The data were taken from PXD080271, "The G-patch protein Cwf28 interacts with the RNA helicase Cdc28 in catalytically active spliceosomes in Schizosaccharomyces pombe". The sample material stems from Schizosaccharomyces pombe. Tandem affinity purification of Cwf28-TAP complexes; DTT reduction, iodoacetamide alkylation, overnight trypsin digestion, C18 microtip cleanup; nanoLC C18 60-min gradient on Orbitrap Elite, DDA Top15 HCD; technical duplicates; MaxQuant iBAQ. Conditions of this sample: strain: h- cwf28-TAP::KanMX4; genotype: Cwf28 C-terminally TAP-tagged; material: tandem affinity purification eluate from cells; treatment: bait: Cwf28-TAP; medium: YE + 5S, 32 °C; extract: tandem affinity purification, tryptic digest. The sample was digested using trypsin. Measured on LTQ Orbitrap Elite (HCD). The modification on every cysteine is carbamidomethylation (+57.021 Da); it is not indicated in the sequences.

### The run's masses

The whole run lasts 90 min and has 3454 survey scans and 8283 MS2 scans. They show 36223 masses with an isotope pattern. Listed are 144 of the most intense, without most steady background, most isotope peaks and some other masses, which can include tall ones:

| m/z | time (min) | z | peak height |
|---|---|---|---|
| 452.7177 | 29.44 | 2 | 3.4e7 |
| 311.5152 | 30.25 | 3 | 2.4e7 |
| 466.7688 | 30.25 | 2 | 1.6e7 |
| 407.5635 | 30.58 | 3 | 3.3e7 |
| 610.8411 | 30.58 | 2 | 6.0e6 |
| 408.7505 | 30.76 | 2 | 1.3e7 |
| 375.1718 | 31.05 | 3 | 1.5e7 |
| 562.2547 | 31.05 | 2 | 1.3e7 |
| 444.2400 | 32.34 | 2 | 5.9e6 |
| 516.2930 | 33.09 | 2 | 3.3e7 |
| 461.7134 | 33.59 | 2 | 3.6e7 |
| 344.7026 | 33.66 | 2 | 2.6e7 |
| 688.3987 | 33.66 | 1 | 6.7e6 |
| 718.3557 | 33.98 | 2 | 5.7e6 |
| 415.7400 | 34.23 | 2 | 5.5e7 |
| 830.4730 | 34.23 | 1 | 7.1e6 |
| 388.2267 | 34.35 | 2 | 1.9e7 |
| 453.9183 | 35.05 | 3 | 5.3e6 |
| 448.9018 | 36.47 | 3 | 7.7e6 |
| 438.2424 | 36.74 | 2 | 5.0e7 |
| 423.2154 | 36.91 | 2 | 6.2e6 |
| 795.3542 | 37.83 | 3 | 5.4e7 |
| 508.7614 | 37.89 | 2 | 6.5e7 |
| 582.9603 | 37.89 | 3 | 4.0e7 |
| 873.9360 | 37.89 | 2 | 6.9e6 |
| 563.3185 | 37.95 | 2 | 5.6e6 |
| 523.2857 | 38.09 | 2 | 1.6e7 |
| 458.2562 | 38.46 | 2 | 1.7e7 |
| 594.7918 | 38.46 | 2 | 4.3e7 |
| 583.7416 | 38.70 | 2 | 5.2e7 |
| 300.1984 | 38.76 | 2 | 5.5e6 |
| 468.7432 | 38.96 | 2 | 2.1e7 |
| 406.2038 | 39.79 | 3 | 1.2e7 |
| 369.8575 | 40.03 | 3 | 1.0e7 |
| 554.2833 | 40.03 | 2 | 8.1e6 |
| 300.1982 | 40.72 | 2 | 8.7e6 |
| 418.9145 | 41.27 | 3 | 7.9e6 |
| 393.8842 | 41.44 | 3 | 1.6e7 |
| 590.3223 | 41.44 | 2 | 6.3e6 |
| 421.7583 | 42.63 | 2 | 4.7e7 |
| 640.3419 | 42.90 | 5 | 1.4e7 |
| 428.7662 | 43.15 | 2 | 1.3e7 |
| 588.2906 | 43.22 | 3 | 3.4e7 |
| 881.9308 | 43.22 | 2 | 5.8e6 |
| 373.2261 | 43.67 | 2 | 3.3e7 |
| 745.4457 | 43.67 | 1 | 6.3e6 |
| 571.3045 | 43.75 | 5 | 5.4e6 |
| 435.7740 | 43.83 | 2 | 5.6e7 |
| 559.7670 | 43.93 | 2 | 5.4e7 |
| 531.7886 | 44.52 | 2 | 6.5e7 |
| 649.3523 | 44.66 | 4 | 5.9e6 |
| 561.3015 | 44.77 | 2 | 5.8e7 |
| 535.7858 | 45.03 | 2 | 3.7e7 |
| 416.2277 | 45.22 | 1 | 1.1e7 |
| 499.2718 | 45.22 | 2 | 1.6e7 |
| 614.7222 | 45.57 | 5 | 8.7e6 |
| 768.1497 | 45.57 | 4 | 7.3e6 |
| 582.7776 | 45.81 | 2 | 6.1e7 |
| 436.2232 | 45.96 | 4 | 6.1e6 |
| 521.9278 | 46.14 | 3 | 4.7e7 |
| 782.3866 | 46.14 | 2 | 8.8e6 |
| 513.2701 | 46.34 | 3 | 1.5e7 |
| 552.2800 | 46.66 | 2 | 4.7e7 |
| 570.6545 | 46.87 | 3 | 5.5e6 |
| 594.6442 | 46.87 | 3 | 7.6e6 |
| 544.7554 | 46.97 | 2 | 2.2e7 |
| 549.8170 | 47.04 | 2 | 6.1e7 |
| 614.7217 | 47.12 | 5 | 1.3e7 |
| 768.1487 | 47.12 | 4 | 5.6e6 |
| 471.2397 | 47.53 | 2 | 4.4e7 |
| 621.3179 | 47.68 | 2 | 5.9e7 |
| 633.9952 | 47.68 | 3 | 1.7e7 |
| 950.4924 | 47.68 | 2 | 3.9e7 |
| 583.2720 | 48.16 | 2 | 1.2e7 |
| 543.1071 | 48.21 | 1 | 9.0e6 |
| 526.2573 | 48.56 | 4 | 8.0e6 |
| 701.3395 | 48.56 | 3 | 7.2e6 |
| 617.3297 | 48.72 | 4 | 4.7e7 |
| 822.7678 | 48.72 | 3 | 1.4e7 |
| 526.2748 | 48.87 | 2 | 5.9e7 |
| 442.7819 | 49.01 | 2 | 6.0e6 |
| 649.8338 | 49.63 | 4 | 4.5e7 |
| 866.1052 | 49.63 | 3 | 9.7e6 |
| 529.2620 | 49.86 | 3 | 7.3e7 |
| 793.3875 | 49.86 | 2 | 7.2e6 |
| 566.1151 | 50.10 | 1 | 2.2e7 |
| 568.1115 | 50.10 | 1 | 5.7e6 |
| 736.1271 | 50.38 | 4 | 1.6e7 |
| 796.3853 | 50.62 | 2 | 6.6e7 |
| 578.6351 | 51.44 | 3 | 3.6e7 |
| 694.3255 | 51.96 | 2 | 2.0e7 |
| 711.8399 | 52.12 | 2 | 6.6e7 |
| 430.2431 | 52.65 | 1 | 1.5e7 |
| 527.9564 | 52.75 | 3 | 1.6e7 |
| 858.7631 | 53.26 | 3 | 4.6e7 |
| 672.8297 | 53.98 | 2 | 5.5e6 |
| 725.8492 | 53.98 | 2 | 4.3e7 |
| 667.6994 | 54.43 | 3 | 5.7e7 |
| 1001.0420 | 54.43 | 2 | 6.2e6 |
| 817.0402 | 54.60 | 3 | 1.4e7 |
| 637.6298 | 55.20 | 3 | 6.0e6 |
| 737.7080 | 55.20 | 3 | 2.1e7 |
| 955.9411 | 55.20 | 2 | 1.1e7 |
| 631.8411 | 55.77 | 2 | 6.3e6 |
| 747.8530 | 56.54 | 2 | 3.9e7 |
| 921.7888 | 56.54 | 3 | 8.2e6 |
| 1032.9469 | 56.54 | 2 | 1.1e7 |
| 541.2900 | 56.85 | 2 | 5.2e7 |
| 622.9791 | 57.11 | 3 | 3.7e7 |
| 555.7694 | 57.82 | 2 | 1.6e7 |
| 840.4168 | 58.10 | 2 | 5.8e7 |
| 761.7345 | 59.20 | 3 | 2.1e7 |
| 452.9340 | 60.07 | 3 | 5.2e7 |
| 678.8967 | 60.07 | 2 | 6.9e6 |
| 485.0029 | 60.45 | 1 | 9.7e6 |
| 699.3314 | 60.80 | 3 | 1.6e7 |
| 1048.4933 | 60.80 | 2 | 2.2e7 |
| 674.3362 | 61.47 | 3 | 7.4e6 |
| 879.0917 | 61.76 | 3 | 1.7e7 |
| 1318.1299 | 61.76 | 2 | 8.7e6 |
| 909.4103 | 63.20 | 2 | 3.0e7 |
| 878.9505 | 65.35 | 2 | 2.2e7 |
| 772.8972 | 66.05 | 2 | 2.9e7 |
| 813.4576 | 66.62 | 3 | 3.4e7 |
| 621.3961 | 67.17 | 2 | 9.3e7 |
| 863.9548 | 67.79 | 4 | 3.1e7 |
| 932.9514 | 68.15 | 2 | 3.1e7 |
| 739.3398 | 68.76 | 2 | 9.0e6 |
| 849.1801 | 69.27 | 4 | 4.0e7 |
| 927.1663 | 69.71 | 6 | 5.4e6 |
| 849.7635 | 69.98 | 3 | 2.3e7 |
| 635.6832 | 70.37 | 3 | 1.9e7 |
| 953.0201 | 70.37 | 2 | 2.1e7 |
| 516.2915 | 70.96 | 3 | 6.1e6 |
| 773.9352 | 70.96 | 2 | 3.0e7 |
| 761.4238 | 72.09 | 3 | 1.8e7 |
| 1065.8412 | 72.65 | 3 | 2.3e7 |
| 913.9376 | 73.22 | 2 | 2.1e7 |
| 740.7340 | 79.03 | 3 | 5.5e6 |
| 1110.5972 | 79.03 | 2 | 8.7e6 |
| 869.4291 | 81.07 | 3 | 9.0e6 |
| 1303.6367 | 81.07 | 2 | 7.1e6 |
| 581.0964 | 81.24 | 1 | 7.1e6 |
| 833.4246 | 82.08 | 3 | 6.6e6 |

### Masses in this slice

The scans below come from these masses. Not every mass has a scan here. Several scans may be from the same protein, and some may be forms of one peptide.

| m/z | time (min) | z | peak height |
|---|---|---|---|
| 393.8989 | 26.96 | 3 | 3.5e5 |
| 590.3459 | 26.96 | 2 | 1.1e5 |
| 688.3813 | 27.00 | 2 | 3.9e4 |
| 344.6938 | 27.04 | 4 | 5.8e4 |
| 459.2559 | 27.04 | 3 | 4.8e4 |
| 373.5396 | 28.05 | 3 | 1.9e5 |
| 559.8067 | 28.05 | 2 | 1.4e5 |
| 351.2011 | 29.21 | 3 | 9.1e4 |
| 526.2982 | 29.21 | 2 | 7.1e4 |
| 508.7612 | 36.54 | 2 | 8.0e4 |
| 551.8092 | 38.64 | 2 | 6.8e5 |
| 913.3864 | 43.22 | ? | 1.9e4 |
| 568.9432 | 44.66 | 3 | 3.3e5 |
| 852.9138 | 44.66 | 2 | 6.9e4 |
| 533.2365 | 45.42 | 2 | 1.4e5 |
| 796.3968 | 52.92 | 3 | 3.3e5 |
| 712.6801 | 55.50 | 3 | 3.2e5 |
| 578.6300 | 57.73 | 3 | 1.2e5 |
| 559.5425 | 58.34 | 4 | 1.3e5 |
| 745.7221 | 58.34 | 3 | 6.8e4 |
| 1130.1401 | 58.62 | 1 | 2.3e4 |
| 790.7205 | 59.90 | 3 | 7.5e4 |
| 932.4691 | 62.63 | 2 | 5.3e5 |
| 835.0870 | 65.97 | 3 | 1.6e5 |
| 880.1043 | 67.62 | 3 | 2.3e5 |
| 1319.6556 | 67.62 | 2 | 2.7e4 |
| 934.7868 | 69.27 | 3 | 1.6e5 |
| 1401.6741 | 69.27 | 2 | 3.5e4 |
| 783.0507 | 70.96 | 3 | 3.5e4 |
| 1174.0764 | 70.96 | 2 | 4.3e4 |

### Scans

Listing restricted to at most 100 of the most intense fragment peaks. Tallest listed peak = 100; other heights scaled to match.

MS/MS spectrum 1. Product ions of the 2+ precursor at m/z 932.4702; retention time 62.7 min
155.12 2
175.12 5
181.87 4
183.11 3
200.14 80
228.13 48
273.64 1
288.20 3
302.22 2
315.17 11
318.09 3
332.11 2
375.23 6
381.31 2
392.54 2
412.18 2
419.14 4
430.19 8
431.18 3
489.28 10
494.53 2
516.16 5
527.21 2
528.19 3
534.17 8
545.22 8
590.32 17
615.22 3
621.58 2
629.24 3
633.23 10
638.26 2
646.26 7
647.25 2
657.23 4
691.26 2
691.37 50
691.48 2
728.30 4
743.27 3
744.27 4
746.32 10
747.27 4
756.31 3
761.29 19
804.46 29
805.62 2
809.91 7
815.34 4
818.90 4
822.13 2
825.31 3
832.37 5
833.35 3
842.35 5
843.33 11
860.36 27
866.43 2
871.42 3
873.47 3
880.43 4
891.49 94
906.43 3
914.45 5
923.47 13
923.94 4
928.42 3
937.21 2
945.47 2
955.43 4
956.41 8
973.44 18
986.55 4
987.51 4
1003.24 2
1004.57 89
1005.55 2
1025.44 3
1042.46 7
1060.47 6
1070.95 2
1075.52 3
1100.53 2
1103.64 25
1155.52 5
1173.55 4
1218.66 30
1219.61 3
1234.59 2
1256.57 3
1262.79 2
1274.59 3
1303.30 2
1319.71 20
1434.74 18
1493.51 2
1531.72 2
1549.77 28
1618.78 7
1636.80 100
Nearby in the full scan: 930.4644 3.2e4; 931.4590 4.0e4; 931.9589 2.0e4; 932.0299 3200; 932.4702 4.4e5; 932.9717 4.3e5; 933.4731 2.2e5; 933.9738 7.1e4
Leading candidate: NISDDTDVLSLTTNSLR
Conf.: almost certain
From: Pre-mRNA-splicing factor prp5 (prp5, O13615)
Fragment ions: [(175.12, "y1"), (200.14, "a2"), (228.13, "b2"), (288.20, "y2"), (315.17, "b3"), (318.09, "int SDD"), (332.11, "int DDT"), (375.23, "y3"), (412.18, "b4-H2O"), (419.14, "int SDDT"), (430.19, "b4"), (431.18, "int ISDD"), (489.28, "y4"), (527.21, "b5-H2O"), (528.19, "b5-NH3"), (545.22, "b5"), (590.32, "y5"), (629.24, "b6-NH3"), (646.26, "b6"), (691.37, "y6"), (744.27, "b7-NH3"), (761.29, "b7"), (804.46, "y7"), (809.91, "y15-H2O^2+"), (818.90, "y15^2+"), (832.37, "a8"), (842.35, "b8-H2O"), (843.33, "b8-NH3"), (860.36, "b8"), (873.47, "y8-H2O"), (891.49, "y8"), (923.47, "parent-H2O^2+"), (956.41, "b9-NH3"), (973.44, "b9"), (1004.57, "y9"), (1042.46, "b10-H2O"), (1060.47, "b10"), (1103.64, "y10"), (1173.55, "b11"), (1218.66, "y11"), (1319.71, "y12"), (1434.74, "y13"), (1549.77, "y14"), (1618.78, "y15-H2O"), (1636.80, "y15")]

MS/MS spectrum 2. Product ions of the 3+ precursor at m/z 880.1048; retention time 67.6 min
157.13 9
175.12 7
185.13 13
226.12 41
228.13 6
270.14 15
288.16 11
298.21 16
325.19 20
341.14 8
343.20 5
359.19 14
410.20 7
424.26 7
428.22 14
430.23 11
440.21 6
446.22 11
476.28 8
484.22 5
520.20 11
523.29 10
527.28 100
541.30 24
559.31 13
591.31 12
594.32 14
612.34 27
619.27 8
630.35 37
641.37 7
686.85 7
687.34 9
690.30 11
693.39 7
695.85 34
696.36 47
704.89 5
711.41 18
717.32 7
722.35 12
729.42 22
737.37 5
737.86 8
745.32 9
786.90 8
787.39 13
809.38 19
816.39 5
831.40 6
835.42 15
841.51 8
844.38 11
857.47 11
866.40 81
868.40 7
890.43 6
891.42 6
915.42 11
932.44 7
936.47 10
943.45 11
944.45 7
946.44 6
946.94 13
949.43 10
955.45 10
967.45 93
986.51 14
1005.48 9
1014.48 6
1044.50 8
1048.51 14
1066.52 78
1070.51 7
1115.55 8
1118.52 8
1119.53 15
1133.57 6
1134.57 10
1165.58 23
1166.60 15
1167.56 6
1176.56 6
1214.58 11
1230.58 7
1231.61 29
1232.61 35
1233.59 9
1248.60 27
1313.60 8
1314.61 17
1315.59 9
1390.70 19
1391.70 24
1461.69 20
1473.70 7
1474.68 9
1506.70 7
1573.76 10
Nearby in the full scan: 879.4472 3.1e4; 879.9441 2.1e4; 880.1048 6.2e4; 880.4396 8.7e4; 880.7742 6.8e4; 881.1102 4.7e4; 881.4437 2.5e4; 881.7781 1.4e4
Leading candidate: STVASLAVQEFDPQVVTGSMDSTIR
Conf.: almost certain
From: Pre-mRNA-splicing factor prp5 (prp5, O13615)
Fragment ions: [(157.13, "int LA-CO"), (175.12, "y1"), (185.13, "int LA"), (226.12, "int PQ"), (228.13, "int VQ"), (270.14, "b3-H2O"), (288.16, "b3"), (325.19, "int PQV"), (341.14, "int DPQ"), (343.20, "int ASLA"), (359.19, "b4"), (424.26, "int PQVV"), (428.22, "b5-H2O"), (440.21, "int DPQV"), (446.22, "b5"), (476.28, "y4"), (484.22, "y9^2+"), (520.20, "int QEFD"), (541.30, "b6-H2O"), (559.31, "b6"), (591.31, "y5"), (612.34, "b7-H2O"), (630.35, "b7"), (686.85, "y13-H2O^2+"), (687.34, "y13-NH3^2+"), (695.85, "y13^2+"), (696.36, "y13^2+ M+1"), (711.41, "b8-H2O"), (722.35, "y6"), (729.42, "b8"), (809.38, "y7"), (857.47, "b9"), (866.40, "y8"), (891.42, "y16^2+"), (946.44, "y17-H2O^2+"), (946.94, "y17-NH3^2+"), (949.43, "y9-H2O"), (955.45, "y17^2+"), (967.45, "y9"), (986.51, "b10"), (1048.51, "y10-H2O"), (1066.52, "y10"), (1165.58, "y11"), (1167.56, "y22-NH3^2+"), (1248.60, "b12"), (1390.70, "y13"), (1391.70, "y13 M+1")]

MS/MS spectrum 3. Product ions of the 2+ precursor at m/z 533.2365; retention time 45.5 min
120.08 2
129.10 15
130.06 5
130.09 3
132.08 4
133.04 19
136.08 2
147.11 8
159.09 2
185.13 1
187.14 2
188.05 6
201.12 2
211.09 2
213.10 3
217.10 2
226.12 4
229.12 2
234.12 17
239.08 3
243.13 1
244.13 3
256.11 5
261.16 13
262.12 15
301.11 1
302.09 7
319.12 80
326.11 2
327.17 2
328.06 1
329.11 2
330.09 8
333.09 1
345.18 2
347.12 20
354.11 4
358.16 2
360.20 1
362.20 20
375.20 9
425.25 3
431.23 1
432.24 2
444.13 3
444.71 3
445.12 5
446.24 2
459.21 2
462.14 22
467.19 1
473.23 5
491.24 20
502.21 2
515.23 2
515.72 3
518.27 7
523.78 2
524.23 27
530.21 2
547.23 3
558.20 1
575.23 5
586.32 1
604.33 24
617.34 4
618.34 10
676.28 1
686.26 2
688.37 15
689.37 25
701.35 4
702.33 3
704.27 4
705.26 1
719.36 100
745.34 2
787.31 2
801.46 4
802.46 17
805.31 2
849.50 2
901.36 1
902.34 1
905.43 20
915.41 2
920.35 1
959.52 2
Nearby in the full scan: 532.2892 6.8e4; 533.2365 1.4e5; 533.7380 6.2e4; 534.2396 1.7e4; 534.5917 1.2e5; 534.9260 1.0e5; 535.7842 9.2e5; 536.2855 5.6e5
Leading candidate: CWDLETNK
Conf.: almost certain
From: Pre-mRNA-splicing factor prp5 (prp5, O13615)
Fragment ions: [(129.10, "y1-H2O"), (130.09, "y1-NH3"), (133.04, "a1"), (147.11, "y1"), (159.09, "Imm-W"), (201.12, "int DL-CO"), (229.12, "int DL"), (243.13, "int LE"), (244.13, "y2-NH3"), (261.16, "y2"), (319.12, "a2"), (329.11, "b2-H2O"), (345.18, "y3-NH3"), (347.12, "b2"), (358.16, "int DLE"), (362.20, "y3"), (444.13, "b3-H2O"), (444.71, "y7-NH3^2+"), (459.21, "int DLET"), (462.14, "b3"), (473.23, "y4-H2O"), (491.24, "y4"), (524.23, "parent-H2O^2+"), (547.23, "a4"), (575.23, "b4"), (586.32, "y5-H2O"), (604.33, "y5"), (676.28, "a5"), (686.26, "b5-H2O"), (701.35, "y6-H2O"), (702.33, "y6-NH3"), (704.27, "b5"), (719.36, "y6"), (787.31, "b6-H2O"), (805.31, "b6"), (902.34, "b7-NH3"), (905.43, "y7")]

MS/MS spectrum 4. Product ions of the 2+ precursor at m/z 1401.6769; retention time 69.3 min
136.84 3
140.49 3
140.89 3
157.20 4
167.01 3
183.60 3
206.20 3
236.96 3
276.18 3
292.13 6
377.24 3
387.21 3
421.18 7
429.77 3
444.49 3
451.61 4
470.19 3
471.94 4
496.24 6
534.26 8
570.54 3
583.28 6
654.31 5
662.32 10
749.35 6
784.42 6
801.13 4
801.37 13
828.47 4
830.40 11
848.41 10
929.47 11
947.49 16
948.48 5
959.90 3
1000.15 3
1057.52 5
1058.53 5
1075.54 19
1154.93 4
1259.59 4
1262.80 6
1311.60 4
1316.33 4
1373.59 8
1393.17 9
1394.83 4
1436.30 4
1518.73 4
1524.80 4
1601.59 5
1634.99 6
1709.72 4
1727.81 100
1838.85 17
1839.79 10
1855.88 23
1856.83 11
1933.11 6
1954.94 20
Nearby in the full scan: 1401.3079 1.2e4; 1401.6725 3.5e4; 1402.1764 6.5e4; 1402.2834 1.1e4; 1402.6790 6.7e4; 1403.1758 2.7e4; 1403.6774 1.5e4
Leading candidate: YQELQSVVQPGSLDSEAGIFASSFDK
Conf.: almost certain
From: Pre-mRNA-splicing factor prp5 (prp5, O13615)
Fragment ions: [(292.13, "b2"), (421.18, "b3"), (496.24, "y4"), (534.26, "b4"), (583.28, "y5"), (654.31, "y6"), (662.32, "b5"), (749.35, "b6"), (801.37, "y7"), (830.40, "b7-H2O"), (848.41, "b7"), (929.47, "b8-H2O"), (947.49, "b8"), (1057.52, "b9-H2O"), (1058.53, "b9-NH3"), (1075.54, "b9"), (1373.59, "y13"), (1393.17, "parent-NH3^2+"), (1727.81, "y17"), (1838.85, "y18-NH3"), (1855.88, "y18"), (1954.94, "y19")]

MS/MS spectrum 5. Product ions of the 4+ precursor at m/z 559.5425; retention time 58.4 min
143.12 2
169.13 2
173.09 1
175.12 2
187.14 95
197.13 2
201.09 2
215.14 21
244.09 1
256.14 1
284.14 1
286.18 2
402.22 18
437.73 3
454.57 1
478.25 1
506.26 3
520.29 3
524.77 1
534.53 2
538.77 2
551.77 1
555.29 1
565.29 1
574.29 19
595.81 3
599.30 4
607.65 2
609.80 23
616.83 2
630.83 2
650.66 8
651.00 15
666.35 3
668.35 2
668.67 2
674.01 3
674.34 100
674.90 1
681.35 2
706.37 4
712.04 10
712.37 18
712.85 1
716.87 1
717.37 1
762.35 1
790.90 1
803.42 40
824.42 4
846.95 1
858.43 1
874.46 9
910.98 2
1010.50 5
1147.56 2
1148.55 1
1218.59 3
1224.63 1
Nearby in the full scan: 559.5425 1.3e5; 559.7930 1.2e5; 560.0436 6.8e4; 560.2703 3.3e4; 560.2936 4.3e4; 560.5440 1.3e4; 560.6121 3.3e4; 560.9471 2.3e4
Leading candidate: TLAEQIRPEWHAPWTLMR
Conf.: almost certain
From: Pre-mRNA-splicing factor prp5 (prp5, O13615)
Fragment ions: [(173.09, "int AE-CO"), (175.12, "y1"), (187.14, "a2"), (197.13, "b2-H2O"), (201.09, "int AE"), (215.14, "b2"), (256.14, "int PW-CO"), (284.14, "int PW"), (286.18, "b3"), (402.22, "y6^2+"), (437.73, "y7^2+"), (454.57, "b11^3+"), (478.25, "b12^3+"), (506.26, "y8^2+"), (520.29, "y4"), (599.30, "y9^2+"), (607.65, "y14^3+"), (650.66, "y15^3+"), (651.00, "y15^3+ M+1"), (674.34, "y16^3+"), (681.35, "b11^2+"), (706.37, "y5"), (712.04, "y17^3+"), (712.37, "y17^3+ M+1"), (716.87, "b12^2+"), (717.37, "b12^2+ M+1"), (803.42, "y6"), (846.95, "y13^2+"), (858.43, "b14^2+"), (874.46, "y7"), (910.98, "y14^2+"), (1224.63, "b10")]

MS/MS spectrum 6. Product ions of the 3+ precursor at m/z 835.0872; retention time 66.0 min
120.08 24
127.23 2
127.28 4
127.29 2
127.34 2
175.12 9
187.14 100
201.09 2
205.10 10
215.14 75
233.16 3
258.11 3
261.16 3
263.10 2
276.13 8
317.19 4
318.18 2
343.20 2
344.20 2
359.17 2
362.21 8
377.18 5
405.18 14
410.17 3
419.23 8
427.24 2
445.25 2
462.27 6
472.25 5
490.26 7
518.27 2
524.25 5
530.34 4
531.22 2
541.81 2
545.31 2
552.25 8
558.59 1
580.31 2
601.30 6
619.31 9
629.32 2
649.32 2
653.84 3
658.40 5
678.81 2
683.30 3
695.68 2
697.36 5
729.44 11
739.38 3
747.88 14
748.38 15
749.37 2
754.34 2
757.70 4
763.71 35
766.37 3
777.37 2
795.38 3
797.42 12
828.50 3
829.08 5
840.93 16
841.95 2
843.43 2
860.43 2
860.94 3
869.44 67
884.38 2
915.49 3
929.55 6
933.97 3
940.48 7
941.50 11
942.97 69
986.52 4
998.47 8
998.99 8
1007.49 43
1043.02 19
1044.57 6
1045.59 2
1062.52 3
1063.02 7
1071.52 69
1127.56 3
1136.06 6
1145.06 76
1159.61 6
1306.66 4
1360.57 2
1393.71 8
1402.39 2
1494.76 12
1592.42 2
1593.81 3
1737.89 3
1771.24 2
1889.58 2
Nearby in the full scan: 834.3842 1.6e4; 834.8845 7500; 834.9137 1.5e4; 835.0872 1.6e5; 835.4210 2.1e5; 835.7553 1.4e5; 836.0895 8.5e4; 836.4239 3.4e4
Leading candidate: TLFGAEFGSVTSFDDTVAQNLKR
Conf.: almost certain
From: Pre-mRNA-splicing factor prp5 (prp5, O13615)
Fragment ions: [(120.08, "Imm-F"), (175.12, "y1"), (187.14, "a2"), (201.09, "int AE"), (205.10, "int FG"), (215.14, "b2"), (233.16, "int LF-CO"), (258.11, "int GAE"), (261.16, "int LF"), (263.10, "int FD"), (276.13, "int FGA"), (318.18, "int LFG"), (344.20, "b3-H2O"), (362.21, "b3"), (405.18, "int FGAE"), (419.23, "b4"), (462.27, "a5"), (472.25, "b5-H2O"), (490.26, "b5"), (530.34, "y4"), (580.31, "y10^2+"), (601.30, "b6-H2O"), (619.31, "b6"), (653.84, "y11^2+"), (658.40, "y5"), (697.36, "y12^2+"), (729.44, "y6"), (747.88, "y13^2+"), (748.38, "y13^2+ M+1"), (763.71, "y21^3+"), (766.37, "b7"), (797.42, "y14^2+"), (828.50, "y7"), (829.08, "parent-H2O^3+"), (840.93, "y15^2+"), (860.43, "y16-H2O^2+"), (869.44, "y16^2+"), (929.55, "y8"), (933.97, "y17-H2O^2+"), (942.97, "y17^2+"), (998.99, "y18-NH3^2+"), (1007.49, "y18^2+"), (1043.02, "y19^2+"), (1044.57, "y9"), (1062.52, "y20-H2O^2+"), (1063.02, "y20-NH3^2+"), (1071.52, "y20^2+"), (1136.06, "y21-H2O^2+"), (1145.06, "y21^2+"), (1159.61, "y10"), (1393.71, "y12"), (1494.76, "y13"), (1593.81, "y14"), (1737.89, "y16")]

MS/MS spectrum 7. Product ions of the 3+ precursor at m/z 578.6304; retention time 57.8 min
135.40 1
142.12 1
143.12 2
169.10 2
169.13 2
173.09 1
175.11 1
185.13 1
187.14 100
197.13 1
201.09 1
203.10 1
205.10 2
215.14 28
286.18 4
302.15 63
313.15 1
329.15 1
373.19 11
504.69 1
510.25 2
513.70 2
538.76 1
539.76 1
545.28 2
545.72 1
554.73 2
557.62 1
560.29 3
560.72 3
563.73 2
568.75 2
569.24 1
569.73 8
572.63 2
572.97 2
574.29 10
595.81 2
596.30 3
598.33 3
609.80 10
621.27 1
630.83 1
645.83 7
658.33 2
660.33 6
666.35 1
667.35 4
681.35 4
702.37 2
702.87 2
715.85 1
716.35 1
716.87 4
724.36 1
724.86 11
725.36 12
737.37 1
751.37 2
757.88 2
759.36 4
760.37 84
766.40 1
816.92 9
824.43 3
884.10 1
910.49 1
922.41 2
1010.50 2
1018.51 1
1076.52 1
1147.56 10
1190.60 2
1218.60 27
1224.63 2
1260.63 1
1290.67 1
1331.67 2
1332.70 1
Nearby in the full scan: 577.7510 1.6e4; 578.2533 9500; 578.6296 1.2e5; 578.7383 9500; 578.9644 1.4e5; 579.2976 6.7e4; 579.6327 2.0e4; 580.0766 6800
Compared with scan 5, the neutral mass is about 501.27 Da lighter. Shared peaks include scan 5's b2, b3, b10, b11^2+ and b12^2+. Shifted by that mass, divided by the ion's charge: scan 5's y5 to 205.10 (y1 here), y6 to 302.15 (y2 here), y7 to 373.19 (y3 here), y13^2+ to 596.30 (y9^2+ here), y14^2+ to 660.33 (y10^2+ here).
Leading candidate: TLAEQIRPEWHAPW
Conf.: almost certain
From: Pre-mRNA-splicing factor prp5 (prp5, O13615)
Fragment ions: [(169.10, "int AP"), (173.09, "int AE-CO"), (185.13, "int LA"), (187.14, "a2"), (197.13, "b2-H2O"), (201.09, "int AE"), (205.10, "y1"), (215.14, "b2"), (286.18, "b3"), (302.15, "y2"), (329.15, "int AEQ"), (373.19, "y3"), (510.25, "y4"), (539.76, "y8^2+"), (572.63, "parent-H2O^3+"), (572.97, "parent-H2O^3+ M+1"), (596.30, "y9^2+"), (621.27, "int PEWHA"), (660.33, "y10^2+"), (681.35, "b11^2+"), (715.85, "y11-H2O^2+"), (716.35, "y11-NH3^2+"), (716.87, "b12^2+"), (724.86, "y11^2+"), (725.36, "y11^2+ M+1"), (751.37, "y12-H2O^2+"), (760.37, "y12^2+"), (816.92, "y13^2+"), (922.41, "y7"), (1224.63, "b10")]

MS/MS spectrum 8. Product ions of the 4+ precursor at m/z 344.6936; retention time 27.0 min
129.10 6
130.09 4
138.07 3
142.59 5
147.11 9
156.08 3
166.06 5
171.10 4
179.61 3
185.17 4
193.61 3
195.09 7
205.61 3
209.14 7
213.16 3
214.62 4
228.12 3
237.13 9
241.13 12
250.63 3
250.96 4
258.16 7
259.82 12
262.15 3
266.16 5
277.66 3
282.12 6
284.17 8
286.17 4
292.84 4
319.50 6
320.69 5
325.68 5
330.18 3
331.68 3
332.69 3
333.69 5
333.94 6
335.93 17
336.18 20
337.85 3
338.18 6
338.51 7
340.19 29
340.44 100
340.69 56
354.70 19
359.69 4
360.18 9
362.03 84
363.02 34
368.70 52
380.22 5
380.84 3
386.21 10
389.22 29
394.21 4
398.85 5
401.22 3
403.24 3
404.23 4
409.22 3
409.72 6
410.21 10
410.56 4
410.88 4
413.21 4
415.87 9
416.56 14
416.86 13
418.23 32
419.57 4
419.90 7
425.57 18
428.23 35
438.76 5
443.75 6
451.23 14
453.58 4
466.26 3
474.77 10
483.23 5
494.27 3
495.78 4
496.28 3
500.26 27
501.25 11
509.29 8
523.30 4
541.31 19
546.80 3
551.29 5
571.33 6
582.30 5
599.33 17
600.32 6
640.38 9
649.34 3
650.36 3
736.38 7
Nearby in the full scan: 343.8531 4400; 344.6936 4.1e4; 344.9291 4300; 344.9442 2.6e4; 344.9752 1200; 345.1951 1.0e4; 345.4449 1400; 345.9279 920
Leading candidate: TRQNVHVLSGHK
Conf.: almost certain
From: Pre-mRNA-splicing factor prp5 (prp5, O13615)
Fragment ions: [(129.10, "y1-H2O"), (130.09, "y1-NH3"), (142.59, "y2^2+"), (147.11, "y1"), (171.10, "y3^2+"), (185.17, "int VL-CO"), (193.61, "b3^2+"), (195.09, "int GH"), (205.61, "y4-H2O^2+"), (209.14, "int VH-CO"), (213.16, "int VL"), (214.62, "y4^2+"), (237.13, "int VH"), (241.13, "b2-NH3"), (250.63, "b4^2+"), (258.16, "b2"), (259.82, "y7^3+"), (262.15, "y5-H2O^2+"), (266.16, "y2-H2O"), (282.12, "int SGH"), (284.17, "y2"), (292.84, "y8^3+"), (320.69, "y6^2+"), (340.19, "parent-H2O^4+"), (340.44, "parent-NH3^4+"), (340.69, "parent-NH3^4+ M+1"), (359.69, "b6-H2O^2+"), (360.18, "b6-NH3^2+"), (368.70, "b6^2+"), (380.22, "y7-H2O^2+"), (386.21, "b3"), (389.22, "y7^2+"), (409.22, "b7-H2O^2+"), (409.72, "b7-NH3^2+"), (410.21, "y4-H2O"), (410.56, "b11^3+"), (418.23, "b7^2+"), (425.57, "y11^3+"), (428.23, "y4"), (438.76, "y8^2+"), (466.26, "b8-NH3^2+"), (474.77, "b8^2+"), (483.23, "b4-NH3"), (495.78, "y9^2+"), (500.26, "b4"), (509.29, "b9-H2O^2+"), (523.30, "y5-H2O"), (541.31, "y5"), (546.80, "b10^2+"), (551.29, "y10-NH3^2+"), (571.33, "a5"), (582.30, "b5-NH3"), (599.33, "b5"), (640.38, "y6"), (736.38, "b6")]

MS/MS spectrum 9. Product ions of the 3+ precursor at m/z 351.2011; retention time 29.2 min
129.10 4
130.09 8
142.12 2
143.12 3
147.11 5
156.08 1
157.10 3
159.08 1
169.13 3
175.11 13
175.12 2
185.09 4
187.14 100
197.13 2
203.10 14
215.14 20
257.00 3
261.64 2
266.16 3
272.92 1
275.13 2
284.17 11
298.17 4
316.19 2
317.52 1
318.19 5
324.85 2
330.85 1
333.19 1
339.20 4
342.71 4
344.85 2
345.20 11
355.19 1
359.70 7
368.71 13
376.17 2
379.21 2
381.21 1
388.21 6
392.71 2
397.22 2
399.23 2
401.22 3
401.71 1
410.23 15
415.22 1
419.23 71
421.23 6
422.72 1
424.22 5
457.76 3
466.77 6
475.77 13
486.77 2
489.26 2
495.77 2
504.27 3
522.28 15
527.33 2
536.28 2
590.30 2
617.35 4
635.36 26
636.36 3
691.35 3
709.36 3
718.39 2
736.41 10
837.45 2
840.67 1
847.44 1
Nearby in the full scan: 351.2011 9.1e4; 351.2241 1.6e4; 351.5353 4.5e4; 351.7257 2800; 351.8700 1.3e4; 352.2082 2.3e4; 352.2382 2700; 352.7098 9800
Leading candidate: TLTTLTHHK
Conf.: almost certain
From: Pre-mRNA-splicing factor prp5 (prp5, O13615)
Fragment ions: [(129.10, "y1-H2O"), (130.09, "y1-NH3"), (147.11, "y1"), (175.11, "int TT-CO"), (185.09, "int TT-H2O"), (187.14, "a2"), (197.13, "b2-H2O"), (203.10, "int TT"), (215.14, "b2"), (261.64, "y4^2+"), (266.16, "y2-H2O"), (275.13, "int HH"), (284.17, "y2"), (298.17, "b3-H2O"), (316.19, "b3"), (317.52, "y8^3+"), (318.19, "y5^2+"), (345.20, "parent-H2O^3+"), (359.70, "y6-H2O^2+"), (368.71, "y6^2+"), (376.17, "int THH"), (399.23, "b4-H2O"), (410.23, "y7-H2O^2+"), (419.23, "y7^2+"), (421.23, "y3"), (466.77, "y8-H2O^2+"), (475.77, "y8^2+"), (489.26, "int LTHH"), (504.27, "y4-H2O"), (522.28, "y4"), (617.35, "y5-H2O"), (635.36, "y5"), (718.39, "y6-H2O"), (736.41, "y6"), (837.45, "y7")]

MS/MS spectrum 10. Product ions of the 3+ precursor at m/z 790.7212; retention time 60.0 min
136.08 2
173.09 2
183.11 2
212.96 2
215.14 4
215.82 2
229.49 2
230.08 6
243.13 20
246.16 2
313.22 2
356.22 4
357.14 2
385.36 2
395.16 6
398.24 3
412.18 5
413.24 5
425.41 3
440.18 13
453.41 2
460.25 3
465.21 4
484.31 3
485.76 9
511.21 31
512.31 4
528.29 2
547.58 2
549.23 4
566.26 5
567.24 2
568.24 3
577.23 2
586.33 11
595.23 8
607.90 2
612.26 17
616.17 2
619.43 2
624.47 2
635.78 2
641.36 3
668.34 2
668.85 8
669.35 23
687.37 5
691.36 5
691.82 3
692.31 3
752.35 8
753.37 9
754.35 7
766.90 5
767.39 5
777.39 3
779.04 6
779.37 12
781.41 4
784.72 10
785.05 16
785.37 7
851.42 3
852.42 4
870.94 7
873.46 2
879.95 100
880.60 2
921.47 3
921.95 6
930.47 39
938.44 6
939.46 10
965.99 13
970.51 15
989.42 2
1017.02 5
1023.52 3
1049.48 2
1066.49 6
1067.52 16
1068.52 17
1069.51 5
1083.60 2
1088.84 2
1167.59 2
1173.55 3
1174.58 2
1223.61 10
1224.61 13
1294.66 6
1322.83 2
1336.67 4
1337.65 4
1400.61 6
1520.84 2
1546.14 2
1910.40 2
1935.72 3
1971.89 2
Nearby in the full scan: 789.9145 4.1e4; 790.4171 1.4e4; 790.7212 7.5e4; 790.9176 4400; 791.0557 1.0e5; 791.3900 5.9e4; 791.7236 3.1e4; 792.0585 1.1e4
Leading candidate: [Gln->pyro-Glu]-QVDNATPETHPNLPWTPSNLR
Conf.: highly likely
From: Pre-mRNA-splicing factor prp5 (prp5, O13615)
Fragment ions: [(173.09, "int AT"), (183.11, "a2"), (230.08, "int DN"), (412.18, "a4"), (440.18, "b4"), (465.21, "int PETH"), (485.76, "y8^2+"), (511.21, "b5"), (586.33, "y5"), (595.23, "b6-NH3"), (612.26, "b6"), (687.37, "y6"), (691.82, "b13-H2O^2+"), (692.31, "b13-NH3^2+"), (766.90, "y13^2+"), (784.72, "parent-H2O^3+"), (785.05, "parent-NH3^3+"), (870.94, "y15-H2O^2+"), (873.46, "y7"), (879.95, "y15^2+"), (921.47, "y16-H2O^2+"), (921.95, "y16-NH3^2+"), (930.47, "y16^2+"), (965.99, "y17^2+"), (970.51, "y8"), (1083.60, "y9")]
Apparently also in the isolation window: LEIGVQSVYEDVAR (2+, m/z 789.41): b2 243.13, y2 246.16, b3 356.22, b4 413.24, b5 512.31, y6 752.35

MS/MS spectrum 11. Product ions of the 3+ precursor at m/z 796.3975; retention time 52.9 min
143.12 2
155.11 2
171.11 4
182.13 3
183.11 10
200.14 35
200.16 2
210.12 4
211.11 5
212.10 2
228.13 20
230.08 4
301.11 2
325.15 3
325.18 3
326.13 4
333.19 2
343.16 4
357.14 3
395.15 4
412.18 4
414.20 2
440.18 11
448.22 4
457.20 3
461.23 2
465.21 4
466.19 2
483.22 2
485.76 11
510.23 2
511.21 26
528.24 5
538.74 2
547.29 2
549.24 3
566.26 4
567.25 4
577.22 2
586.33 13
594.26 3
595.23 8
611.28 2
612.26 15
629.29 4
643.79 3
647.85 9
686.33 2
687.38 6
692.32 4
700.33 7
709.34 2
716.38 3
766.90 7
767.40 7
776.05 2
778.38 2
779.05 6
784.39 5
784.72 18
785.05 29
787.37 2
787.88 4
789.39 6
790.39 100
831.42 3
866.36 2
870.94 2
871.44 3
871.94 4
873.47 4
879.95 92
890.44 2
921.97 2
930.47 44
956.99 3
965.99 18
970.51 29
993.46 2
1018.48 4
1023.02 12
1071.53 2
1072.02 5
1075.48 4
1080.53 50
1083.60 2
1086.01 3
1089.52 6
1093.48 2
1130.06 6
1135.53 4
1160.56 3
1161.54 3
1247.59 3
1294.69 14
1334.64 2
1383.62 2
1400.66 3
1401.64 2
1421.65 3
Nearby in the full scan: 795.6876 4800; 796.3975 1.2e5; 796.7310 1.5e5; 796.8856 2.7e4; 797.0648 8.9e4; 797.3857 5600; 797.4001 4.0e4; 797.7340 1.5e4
Relative to scan 10, this peptide measures about 17.03 Da heavier. The peaks in common include that scan's y7, y8, y8^2+, y9, y13^2+, y15^2+, y16^2+ and y17^2+. Moved by the same mass: that scan's b4 to 457.20, b5 to 528.24, b6 to 629.29.
Leading candidate: QVDNATPETHPNLPWTPSNLR
Conf.: almost certain
From: Pre-mRNA-splicing factor prp5 (prp5, O13615)
Fragment ions: [(200.14, "a2"), (210.12, "b2-H2O"), (211.11, "b2-NH3"), (212.10, "int PN"), (228.13, "b2"), (230.08, "int DN"), (325.15, "b3-H2O"), (325.18, "int PNL"), (326.13, "b3-NH3"), (343.16, "b3"), (440.18, "b4-NH3"), (457.20, "b4"), (465.21, "int PETH"), (485.76, "y8^2+"), (510.23, "b5-H2O"), (511.21, "b5-NH3"), (528.24, "b5"), (586.33, "y5"), (611.28, "b6-H2O"), (612.26, "b6-NH3"), (629.29, "b6"), (643.79, "b12-H2O^2+"), (647.85, "y11^2+"), (687.38, "y6"), (700.33, "b13-H2O^2+"), (709.34, "b13^2+"), (716.38, "y12^2+"), (766.90, "y13^2+"), (767.40, "y13^2+ M+1"), (790.39, "parent-H2O^3+"), (831.42, "y14^2+"), (870.94, "y15-H2O^2+"), (871.44, "y15-NH3^2+"), (871.94, "y15-NH3^2+ M+1"), (873.47, "y7"), (879.95, "y15^2+"), (930.47, "y16^2+"), (956.99, "y17-H2O^2+"), (965.99, "y17^2+"), (970.51, "y8"), (993.46, "b18^2+"), (1023.02, "y18^2+"), (1071.53, "y19-H2O^2+"), (1072.02, "y19-NH3^2+"), (1075.48, "b10-H2O"), (1080.53, "y19^2+"), (1083.60, "y9"), (1093.48, "b10"), (1130.06, "y20^2+"), (1294.69, "y11")]

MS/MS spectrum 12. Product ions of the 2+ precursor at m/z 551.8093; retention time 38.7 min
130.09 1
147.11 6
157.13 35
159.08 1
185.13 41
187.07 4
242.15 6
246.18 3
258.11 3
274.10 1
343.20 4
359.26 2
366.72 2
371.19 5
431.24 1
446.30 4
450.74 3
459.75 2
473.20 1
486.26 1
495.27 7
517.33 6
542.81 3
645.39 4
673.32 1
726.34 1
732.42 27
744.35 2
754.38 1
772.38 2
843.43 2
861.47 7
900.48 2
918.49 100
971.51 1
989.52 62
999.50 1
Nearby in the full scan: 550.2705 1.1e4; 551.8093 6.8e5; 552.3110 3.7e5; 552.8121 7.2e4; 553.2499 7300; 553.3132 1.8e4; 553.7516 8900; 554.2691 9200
Leading candidate: IAGESQASLVK
Conf.: almost certain
From: Pre-mRNA-splicing factor prp5 (prp5, O13615)
Fragment ions: [(130.09, "y1-NH3"), (147.11, "y1"), (157.13, "a2"), (159.08, "int AS"), (185.13, "b2"), (187.07, "int GE"), (242.15, "b3"), (246.18, "y2"), (258.11, "int AGE"), (274.10, "int GES"), (343.20, "a4"), (359.26, "y3"), (366.72, "y7^2+"), (371.19, "b4"), (431.24, "y8^2+"), (446.30, "y4"), (450.74, "y9-H2O^2+"), (459.75, "y9^2+"), (486.26, "y10-H2O^2+"), (495.27, "y10^2+"), (517.33, "y5"), (542.81, "parent-H2O^2+"), (645.39, "y6"), (726.34, "b8-H2O"), (732.42, "y7"), (744.35, "b8"), (861.47, "y8"), (900.48, "y9-H2O"), (918.49, "y9"), (971.51, "y10-H2O"), (989.52, "y10")]

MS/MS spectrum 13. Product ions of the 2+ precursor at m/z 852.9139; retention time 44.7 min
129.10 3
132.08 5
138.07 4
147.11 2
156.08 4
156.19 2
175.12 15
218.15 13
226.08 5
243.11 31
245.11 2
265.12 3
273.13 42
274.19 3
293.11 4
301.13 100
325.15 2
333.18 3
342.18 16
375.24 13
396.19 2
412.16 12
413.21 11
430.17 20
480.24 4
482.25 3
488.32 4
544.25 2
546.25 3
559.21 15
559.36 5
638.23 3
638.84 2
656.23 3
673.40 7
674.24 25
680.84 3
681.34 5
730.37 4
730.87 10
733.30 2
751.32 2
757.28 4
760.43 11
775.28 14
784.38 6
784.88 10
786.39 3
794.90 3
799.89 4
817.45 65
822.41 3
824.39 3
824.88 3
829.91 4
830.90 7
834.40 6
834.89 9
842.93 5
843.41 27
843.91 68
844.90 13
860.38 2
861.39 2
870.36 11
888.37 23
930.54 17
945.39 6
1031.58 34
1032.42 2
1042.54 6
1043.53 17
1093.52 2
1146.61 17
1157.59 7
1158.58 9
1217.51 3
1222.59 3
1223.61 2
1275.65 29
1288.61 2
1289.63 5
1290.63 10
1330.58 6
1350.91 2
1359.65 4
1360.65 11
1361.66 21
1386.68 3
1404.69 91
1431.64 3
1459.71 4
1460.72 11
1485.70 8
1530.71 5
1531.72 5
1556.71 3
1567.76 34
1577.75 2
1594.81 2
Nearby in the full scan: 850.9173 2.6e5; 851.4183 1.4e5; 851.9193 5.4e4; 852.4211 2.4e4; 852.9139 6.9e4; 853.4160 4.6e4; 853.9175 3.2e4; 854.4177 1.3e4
Leading candidate: HYEEDTIGSNALTVR
Conf.: almost certain
From: Pre-mRNA-splicing factor prp5 (prp5, O13615)
Fragment ions: [(175.12, "y1"), (265.12, "int YE-CO"), (273.13, "a2"), (274.19, "y2"), (293.11, "int YE"), (301.13, "b2"), (375.24, "y3"), (412.16, "b3-H2O"), (430.17, "b3"), (488.32, "y4"), (559.21, "b4"), (559.36, "y5"), (656.23, "b5-H2O"), (673.40, "y6"), (674.24, "b5"), (757.28, "b6-H2O"), (760.43, "y7"), (775.28, "b6"), (784.38, "y14^2+"), (784.88, "y14^2+ M+1"), (817.45, "y8"), (843.91, "parent-H2O^2+"), (860.38, "a7"), (861.39, "a7 M+1"), (870.36, "b7-H2O"), (888.37, "b7"), (930.54, "y9"), (1031.58, "y10"), (1032.42, "b9"), (1146.61, "y11"), (1217.51, "b11"), (1275.65, "y12"), (1330.58, "b12"), (1386.68, "y13-H2O"), (1404.69, "y13"), (1431.64, "b13"), (1530.71, "b14"), (1531.72, "b14 M+1"), (1567.76, "y14")]

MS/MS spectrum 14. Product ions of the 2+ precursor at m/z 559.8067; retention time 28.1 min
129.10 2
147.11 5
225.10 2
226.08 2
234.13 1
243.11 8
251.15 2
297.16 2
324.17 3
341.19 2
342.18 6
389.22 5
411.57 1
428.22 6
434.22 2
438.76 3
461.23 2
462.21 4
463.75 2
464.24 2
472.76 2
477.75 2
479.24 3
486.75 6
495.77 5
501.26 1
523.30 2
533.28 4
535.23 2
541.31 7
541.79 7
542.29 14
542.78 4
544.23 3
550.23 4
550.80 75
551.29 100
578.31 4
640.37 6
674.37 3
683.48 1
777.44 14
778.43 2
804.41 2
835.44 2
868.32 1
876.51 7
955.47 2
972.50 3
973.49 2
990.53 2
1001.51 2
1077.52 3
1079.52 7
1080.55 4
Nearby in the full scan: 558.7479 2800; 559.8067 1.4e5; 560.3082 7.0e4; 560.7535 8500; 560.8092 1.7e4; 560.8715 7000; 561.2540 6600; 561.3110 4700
Relative to scan 8, this peptide measures about 257.15 Da lighter. Shared peaks include scan 8's y1, y4, y5, y6, y7^2+, y8^2+ and y9^2+. Shifted by that mass: that scan's b4 to 243.11 (b2 here), b5 to 342.18 (b3 here), b6 to 479.24 (b4 here).
Leading candidate: QNVHVLSGHK
Conf.: almost certain
From: Pre-mRNA-splicing factor prp5 (prp5, O13615)
Fragment ions: [(129.10, "y1-H2O"), (147.11, "y1"), (225.10, "b2-H2O"), (226.08, "b2-NH3"), (243.11, "b2"), (324.17, "b3-H2O"), (341.19, "y3"), (342.18, "b3"), (389.22, "y7^2+"), (428.22, "y4"), (438.76, "y8^2+"), (461.23, "b4-H2O"), (462.21, "b4-NH3"), (477.75, "b9-H2O^2+"), (479.24, "b4"), (486.75, "b9^2+"), (495.77, "y9^2+"), (523.30, "y5-H2O"), (541.31, "y5"), (550.80, "parent-H2O^2+"), (551.29, "parent-NH3^2+"), (578.31, "b5"), (640.37, "y6"), (674.37, "b6-NH3"), (777.44, "y7"), (778.43, "b7"), (835.44, "b8"), (876.51, "y8"), (955.47, "b9-NH3"), (972.50, "b9")]

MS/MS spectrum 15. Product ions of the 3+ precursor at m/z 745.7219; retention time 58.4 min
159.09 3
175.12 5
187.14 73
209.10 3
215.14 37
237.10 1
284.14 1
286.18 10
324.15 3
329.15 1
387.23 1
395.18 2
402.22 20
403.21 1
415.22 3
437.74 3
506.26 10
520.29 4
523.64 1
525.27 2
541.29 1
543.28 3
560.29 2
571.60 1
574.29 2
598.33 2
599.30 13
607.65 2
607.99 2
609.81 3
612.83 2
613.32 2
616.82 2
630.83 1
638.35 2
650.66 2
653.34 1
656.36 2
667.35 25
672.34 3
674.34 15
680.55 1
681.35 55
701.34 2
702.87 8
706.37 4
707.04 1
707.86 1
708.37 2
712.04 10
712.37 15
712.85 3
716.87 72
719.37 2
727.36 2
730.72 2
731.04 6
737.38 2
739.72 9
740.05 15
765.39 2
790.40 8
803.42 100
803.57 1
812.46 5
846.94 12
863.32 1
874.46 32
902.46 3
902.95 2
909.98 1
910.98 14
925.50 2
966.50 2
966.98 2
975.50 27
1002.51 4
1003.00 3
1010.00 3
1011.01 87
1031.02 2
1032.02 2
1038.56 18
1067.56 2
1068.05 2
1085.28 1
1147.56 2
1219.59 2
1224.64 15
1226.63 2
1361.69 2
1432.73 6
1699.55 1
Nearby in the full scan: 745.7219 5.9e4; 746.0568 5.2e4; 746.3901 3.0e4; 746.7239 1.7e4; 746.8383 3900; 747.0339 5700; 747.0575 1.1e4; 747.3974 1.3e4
Same neutral mass as scan 5, at another charge and at about the same time. Recurring here: scan 5's y7^2+, y8^2+, y9^2+, y13^2+, y14^2+, y15^3+, y16^3+ and y17^3+.
Leading candidate: TLAEQIRPEWHAPWTLMR
Conf.: almost certain
From: Pre-mRNA-splicing factor prp5 (prp5, O13615)
Fragment ions: [(159.09, "Imm-W"), (175.12, "y1"), (187.14, "a2"), (209.10, "int HA"), (215.14, "b2"), (284.14, "int PW"), (286.18, "b3"), (324.15, "int WH"), (329.15, "int AEQ"), (387.23, "a4"), (395.18, "int WHA"), (402.22, "y6^2+"), (415.22, "b4"), (437.74, "y7^2+"), (506.26, "y8^2+"), (520.29, "y4"), (525.27, "b5-H2O"), (543.28, "b5"), (599.30, "y9^2+"), (612.83, "b10^2+"), (638.35, "b6-H2O"), (650.66, "y15^3+"), (656.36, "b6"), (672.34, "b11-H2O^2+"), (674.34, "y16^3+"), (681.35, "b11^2+"), (706.37, "y5"), (707.86, "b12-H2O^2+"), (712.04, "y17^3+"), (712.37, "y17^3+ M+1"), (716.87, "b12^2+"), (739.72, "parent-H2O^3+"), (740.05, "parent-NH3^3+"), (765.39, "b13^2+"), (790.40, "y12^2+"), (803.42, "y6"), (812.46, "b7"), (846.94, "y13^2+"), (874.46, "y7"), (902.46, "y14-NH3^2+"), (910.98, "y14^2+"), (966.98, "y15-NH3^2+"), (975.50, "y15^2+"), (1011.01, "y16^2+"), (1031.02, "b17^2+"), (1038.56, "b9"), (1067.56, "y17^2+"), (1224.64, "b10"), (1361.69, "b11"), (1432.73, "b12")]

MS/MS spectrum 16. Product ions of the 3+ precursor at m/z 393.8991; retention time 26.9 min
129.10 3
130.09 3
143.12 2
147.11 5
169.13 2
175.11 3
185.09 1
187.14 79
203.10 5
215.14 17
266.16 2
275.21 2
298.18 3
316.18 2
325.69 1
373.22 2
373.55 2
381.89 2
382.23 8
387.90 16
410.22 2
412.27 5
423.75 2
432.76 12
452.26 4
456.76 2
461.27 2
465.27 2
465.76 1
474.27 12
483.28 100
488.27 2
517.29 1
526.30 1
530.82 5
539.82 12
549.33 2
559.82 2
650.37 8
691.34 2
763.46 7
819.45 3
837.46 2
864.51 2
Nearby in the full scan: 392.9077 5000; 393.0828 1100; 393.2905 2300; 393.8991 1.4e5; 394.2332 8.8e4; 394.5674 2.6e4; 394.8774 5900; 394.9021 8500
Compared with scan 9, this peptide measures about 128.09 Da heavier. Recurring here: that scan's b2, b3 and y1. Shifted by that mass, divided by the ion's charge: that scan's y2 to 412.27 (y3 here), y3 to 549.33 (y4 here), y4 to 650.37 (y5 here), y4^2+ to 325.69 (y5^2+ here), y5 to 763.46 (y6 here).
Leading candidate: TLTTLTHHKK
Conf.: almost certain
From: Pre-mRNA-splicing factor prp5 (prp5, O13615)
Fragment ions: [(129.10, "y1-H2O"), (130.09, "y1-NH3"), (147.11, "y1"), (175.11, "int TT-CO"), (185.09, "int TT-H2O"), (187.14, "a2"), (203.10, "int TT"), (215.14, "b2"), (266.16, "int HK"), (275.21, "y2"), (298.18, "b3-H2O"), (316.18, "b3"), (325.69, "y5^2+"), (373.22, "y6-H2O^2+"), (382.23, "y6^2+"), (387.90, "parent-H2O^3+"), (412.27, "y3"), (423.75, "y7-H2O^2+"), (432.76, "y7^2+"), (474.27, "y8-H2O^2+"), (483.28, "y8^2+"), (517.29, "b9^2+"), (530.82, "y9-H2O^2+"), (539.82, "y9^2+"), (549.33, "y4"), (650.37, "y5"), (763.46, "y6"), (864.51, "y7")]

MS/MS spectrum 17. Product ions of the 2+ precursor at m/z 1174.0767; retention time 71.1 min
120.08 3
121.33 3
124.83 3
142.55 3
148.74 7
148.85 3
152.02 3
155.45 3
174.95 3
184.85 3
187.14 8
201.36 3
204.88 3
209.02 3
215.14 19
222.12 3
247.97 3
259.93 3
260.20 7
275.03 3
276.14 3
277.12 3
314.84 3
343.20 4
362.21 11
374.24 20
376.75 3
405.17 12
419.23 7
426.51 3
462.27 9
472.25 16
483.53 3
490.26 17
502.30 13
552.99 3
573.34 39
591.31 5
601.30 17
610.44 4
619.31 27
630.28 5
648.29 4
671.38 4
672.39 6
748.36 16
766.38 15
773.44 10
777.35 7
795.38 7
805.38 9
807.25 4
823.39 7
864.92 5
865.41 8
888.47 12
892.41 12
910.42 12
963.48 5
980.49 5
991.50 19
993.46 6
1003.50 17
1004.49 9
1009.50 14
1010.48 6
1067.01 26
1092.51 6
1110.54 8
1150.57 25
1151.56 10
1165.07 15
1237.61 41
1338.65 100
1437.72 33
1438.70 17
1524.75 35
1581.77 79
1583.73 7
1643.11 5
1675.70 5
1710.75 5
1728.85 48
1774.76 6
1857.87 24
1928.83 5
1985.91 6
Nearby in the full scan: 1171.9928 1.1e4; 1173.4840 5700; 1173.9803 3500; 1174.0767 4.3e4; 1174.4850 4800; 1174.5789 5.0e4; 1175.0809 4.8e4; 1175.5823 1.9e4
Compared with scan 6, this peptide measures about 156.10 Da lighter. The peaks in common include scan 6's b2, b3, b4, b5, b6 and b7. Shifted by that mass: that scan's y4 to 374.24 (y3 here), y5 to 502.30 (y4 here), y6 to 573.34 (y5 here), y7 to 672.39 (y6 here), y8 to 773.44 (y7 here).
Leading candidate: TLFGAEFGSVTSFDDTVAQNLK
Conf.: almost certain
From: Pre-mRNA-splicing factor prp5 (prp5, O13615)
Fragment ions: [(120.08, "Imm-F"), (187.14, "a2"), (215.14, "b2"), (260.20, "y2"), (276.14, "int FGA"), (277.12, "int EF"), (362.21, "b3"), (374.24, "y3"), (405.17, "int FGAE"), (419.23, "b4"), (462.27, "a5"), (472.25, "b5-H2O"), (490.26, "b5"), (502.30, "y4"), (573.34, "y5"), (591.31, "a6"), (601.30, "b6-H2O"), (619.31, "b6"), (672.39, "y6"), (748.36, "b7-H2O"), (766.38, "b7"), (773.44, "y7"), (805.38, "b8-H2O"), (823.39, "b8"), (864.92, "y16^2+"), (888.47, "y8"), (892.41, "b9-H2O"), (910.42, "b9"), (991.50, "b10-H2O"), (993.46, "y19^2+"), (1003.50, "y9"), (1009.50, "b10"), (1067.01, "y20^2+"), (1110.54, "b11"), (1150.57, "y10"), (1165.07, "parent-H2O^2+"), (1237.61, "y11"), (1338.65, "y12"), (1437.72, "y13"), (1524.75, "y14"), (1581.77, "y15"), (1728.85, "y16"), (1857.87, "y17"), (1985.91, "y19")]

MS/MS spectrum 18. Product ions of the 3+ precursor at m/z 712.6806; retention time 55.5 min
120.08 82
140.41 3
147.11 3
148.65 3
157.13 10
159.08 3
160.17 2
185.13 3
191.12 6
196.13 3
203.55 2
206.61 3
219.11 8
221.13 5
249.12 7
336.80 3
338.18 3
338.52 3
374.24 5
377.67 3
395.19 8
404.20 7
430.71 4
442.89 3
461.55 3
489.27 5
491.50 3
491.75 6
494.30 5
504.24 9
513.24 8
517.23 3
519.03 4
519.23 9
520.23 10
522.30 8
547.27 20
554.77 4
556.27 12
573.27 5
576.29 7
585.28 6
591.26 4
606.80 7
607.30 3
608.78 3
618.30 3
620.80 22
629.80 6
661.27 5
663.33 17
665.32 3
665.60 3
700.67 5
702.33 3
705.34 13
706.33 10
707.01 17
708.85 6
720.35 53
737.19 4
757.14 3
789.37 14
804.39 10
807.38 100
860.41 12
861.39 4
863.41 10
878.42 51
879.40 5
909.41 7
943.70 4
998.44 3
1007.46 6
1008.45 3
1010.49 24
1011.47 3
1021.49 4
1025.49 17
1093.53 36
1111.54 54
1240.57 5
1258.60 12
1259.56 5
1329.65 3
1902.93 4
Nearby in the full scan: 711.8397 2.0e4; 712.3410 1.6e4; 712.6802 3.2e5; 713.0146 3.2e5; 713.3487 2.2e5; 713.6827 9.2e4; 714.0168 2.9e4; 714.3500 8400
Leading candidate: ALSLHPDEFTFASGSSDNIK
Conf.: almost certain
From: Pre-mRNA-splicing factor prp5 (prp5, O13615)
Fragment ions: [(120.08, "Imm-F"), (147.11, "y1"), (157.13, "a2"), (159.08, "int AS"), (185.13, "b2"), (191.12, "int FA-CO"), (219.11, "int FA"), (221.13, "int FT-CO"), (249.12, "int FT"), (338.18, "int SLH"), (374.24, "y3"), (395.19, "y8-H2O^2+"), (404.20, "y8^2+"), (430.71, "y9-H2O^2+"), (489.27, "y4"), (494.30, "a5"), (504.24, "y10-H2O^2+"), (513.24, "y10^2+"), (522.30, "b5"), (547.27, "b10-H2O^2+"), (554.77, "y11-H2O^2+"), (556.27, "b10^2+"), (576.29, "y5"), (620.80, "b11-H2O^2+"), (629.80, "b11^2+"), (663.33, "y6"), (665.32, "b12^2+"), (702.33, "y7-H2O"), (707.01, "parent-NH3^3+"), (708.85, "b13^2+"), (720.35, "y7"), (789.37, "y8-H2O"), (807.38, "y8"), (860.41, "y9-H2O"), (861.39, "y9-NH3"), (863.41, "b8"), (878.42, "y9"), (1007.46, "y10-H2O"), (1008.45, "y10-NH3"), (1010.49, "b9"), (1025.49, "y10"), (1093.53, "b10-H2O"), (1111.54, "b10"), (1258.60, "b11"), (1329.65, "b12")]

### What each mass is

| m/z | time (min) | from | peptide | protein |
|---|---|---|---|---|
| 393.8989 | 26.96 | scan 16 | TLTTLTHHKK | prp5 |
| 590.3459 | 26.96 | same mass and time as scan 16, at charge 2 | TLTTLTHHKK | prp5 |
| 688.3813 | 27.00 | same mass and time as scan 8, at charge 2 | TRQNVHVLSGHK | prp5 |
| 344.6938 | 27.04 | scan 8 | TRQNVHVLSGHK | prp5 |
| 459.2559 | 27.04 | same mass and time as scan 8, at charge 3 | TRQNVHVLSGHK | prp5 |
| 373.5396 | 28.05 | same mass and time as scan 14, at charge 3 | QNVHVLSGHK | prp5 |
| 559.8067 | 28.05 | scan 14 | QNVHVLSGHK | prp5 |
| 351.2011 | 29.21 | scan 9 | TLTTLTHHK | prp5 |
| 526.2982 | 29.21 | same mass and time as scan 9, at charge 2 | TLTTLTHHK | prp5 |
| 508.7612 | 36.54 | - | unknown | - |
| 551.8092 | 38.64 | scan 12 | IAGESQASLVK | prp5 |
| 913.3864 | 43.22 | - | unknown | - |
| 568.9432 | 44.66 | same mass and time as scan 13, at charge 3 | HYEEDTIGSNALTVR | prp5 |
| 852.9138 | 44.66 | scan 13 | HYEEDTIGSNALTVR | prp5 |
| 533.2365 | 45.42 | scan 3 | CWDLETNK | prp5 |
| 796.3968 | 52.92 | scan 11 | QVDNATPETHPNLPWTPSNLR | prp5 |
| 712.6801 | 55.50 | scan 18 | ALSLHPDEFTFASGSSDNIK | prp5 |
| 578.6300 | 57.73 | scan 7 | TLAEQIRPEWHAPW | prp5 |
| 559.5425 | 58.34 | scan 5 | TLAEQIRPEWHAPWTLMR | prp5 |
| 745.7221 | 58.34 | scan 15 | TLAEQIRPEWHAPWTLMR | prp5 |
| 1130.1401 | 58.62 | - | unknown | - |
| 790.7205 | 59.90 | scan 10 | [Gln->pyro-Glu]-QVDNATPETHPNLPWTPSNLR | prp5 |
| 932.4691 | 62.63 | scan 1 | NISDDTDVLSLTTNSLR | prp5 |
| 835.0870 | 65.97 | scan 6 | TLFGAEFGSVTSFDDTVAQNLKR | prp5 |
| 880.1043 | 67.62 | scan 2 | STVASLAVQEFDPQVVTGSMDSTIR | prp5 |
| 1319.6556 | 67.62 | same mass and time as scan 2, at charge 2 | STVASLAVQEFDPQVVTGSMDSTIR | prp5 |
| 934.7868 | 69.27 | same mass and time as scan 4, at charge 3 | YQELQSVVQPGSLDSEAGIFASSFDK | prp5 |
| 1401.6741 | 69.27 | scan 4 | YQELQSVVQPGSLDSEAGIFASSFDK | prp5 |
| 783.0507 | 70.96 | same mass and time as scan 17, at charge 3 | TLFGAEFGSVTSFDDTVAQNLK | prp5 |
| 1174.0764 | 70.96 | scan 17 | TLFGAEFGSVTSFDDTVAQNLK | prp5 |

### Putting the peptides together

- Scans 1, 2, 3, 4, 5, 6, 7, 8, 9, 10, 11, 12, 13, 14, 15, 16, 17 and 18: 16 peptides of Pre-mRNA-splicing factor prp5 (prp5, O13615). These scans cover residues 6-22, 26-48, 71-85, 128-138, 140-157, 231-238, 278-314, 323-332, 336-355, 406-431 and 450-470 of its 473 residues.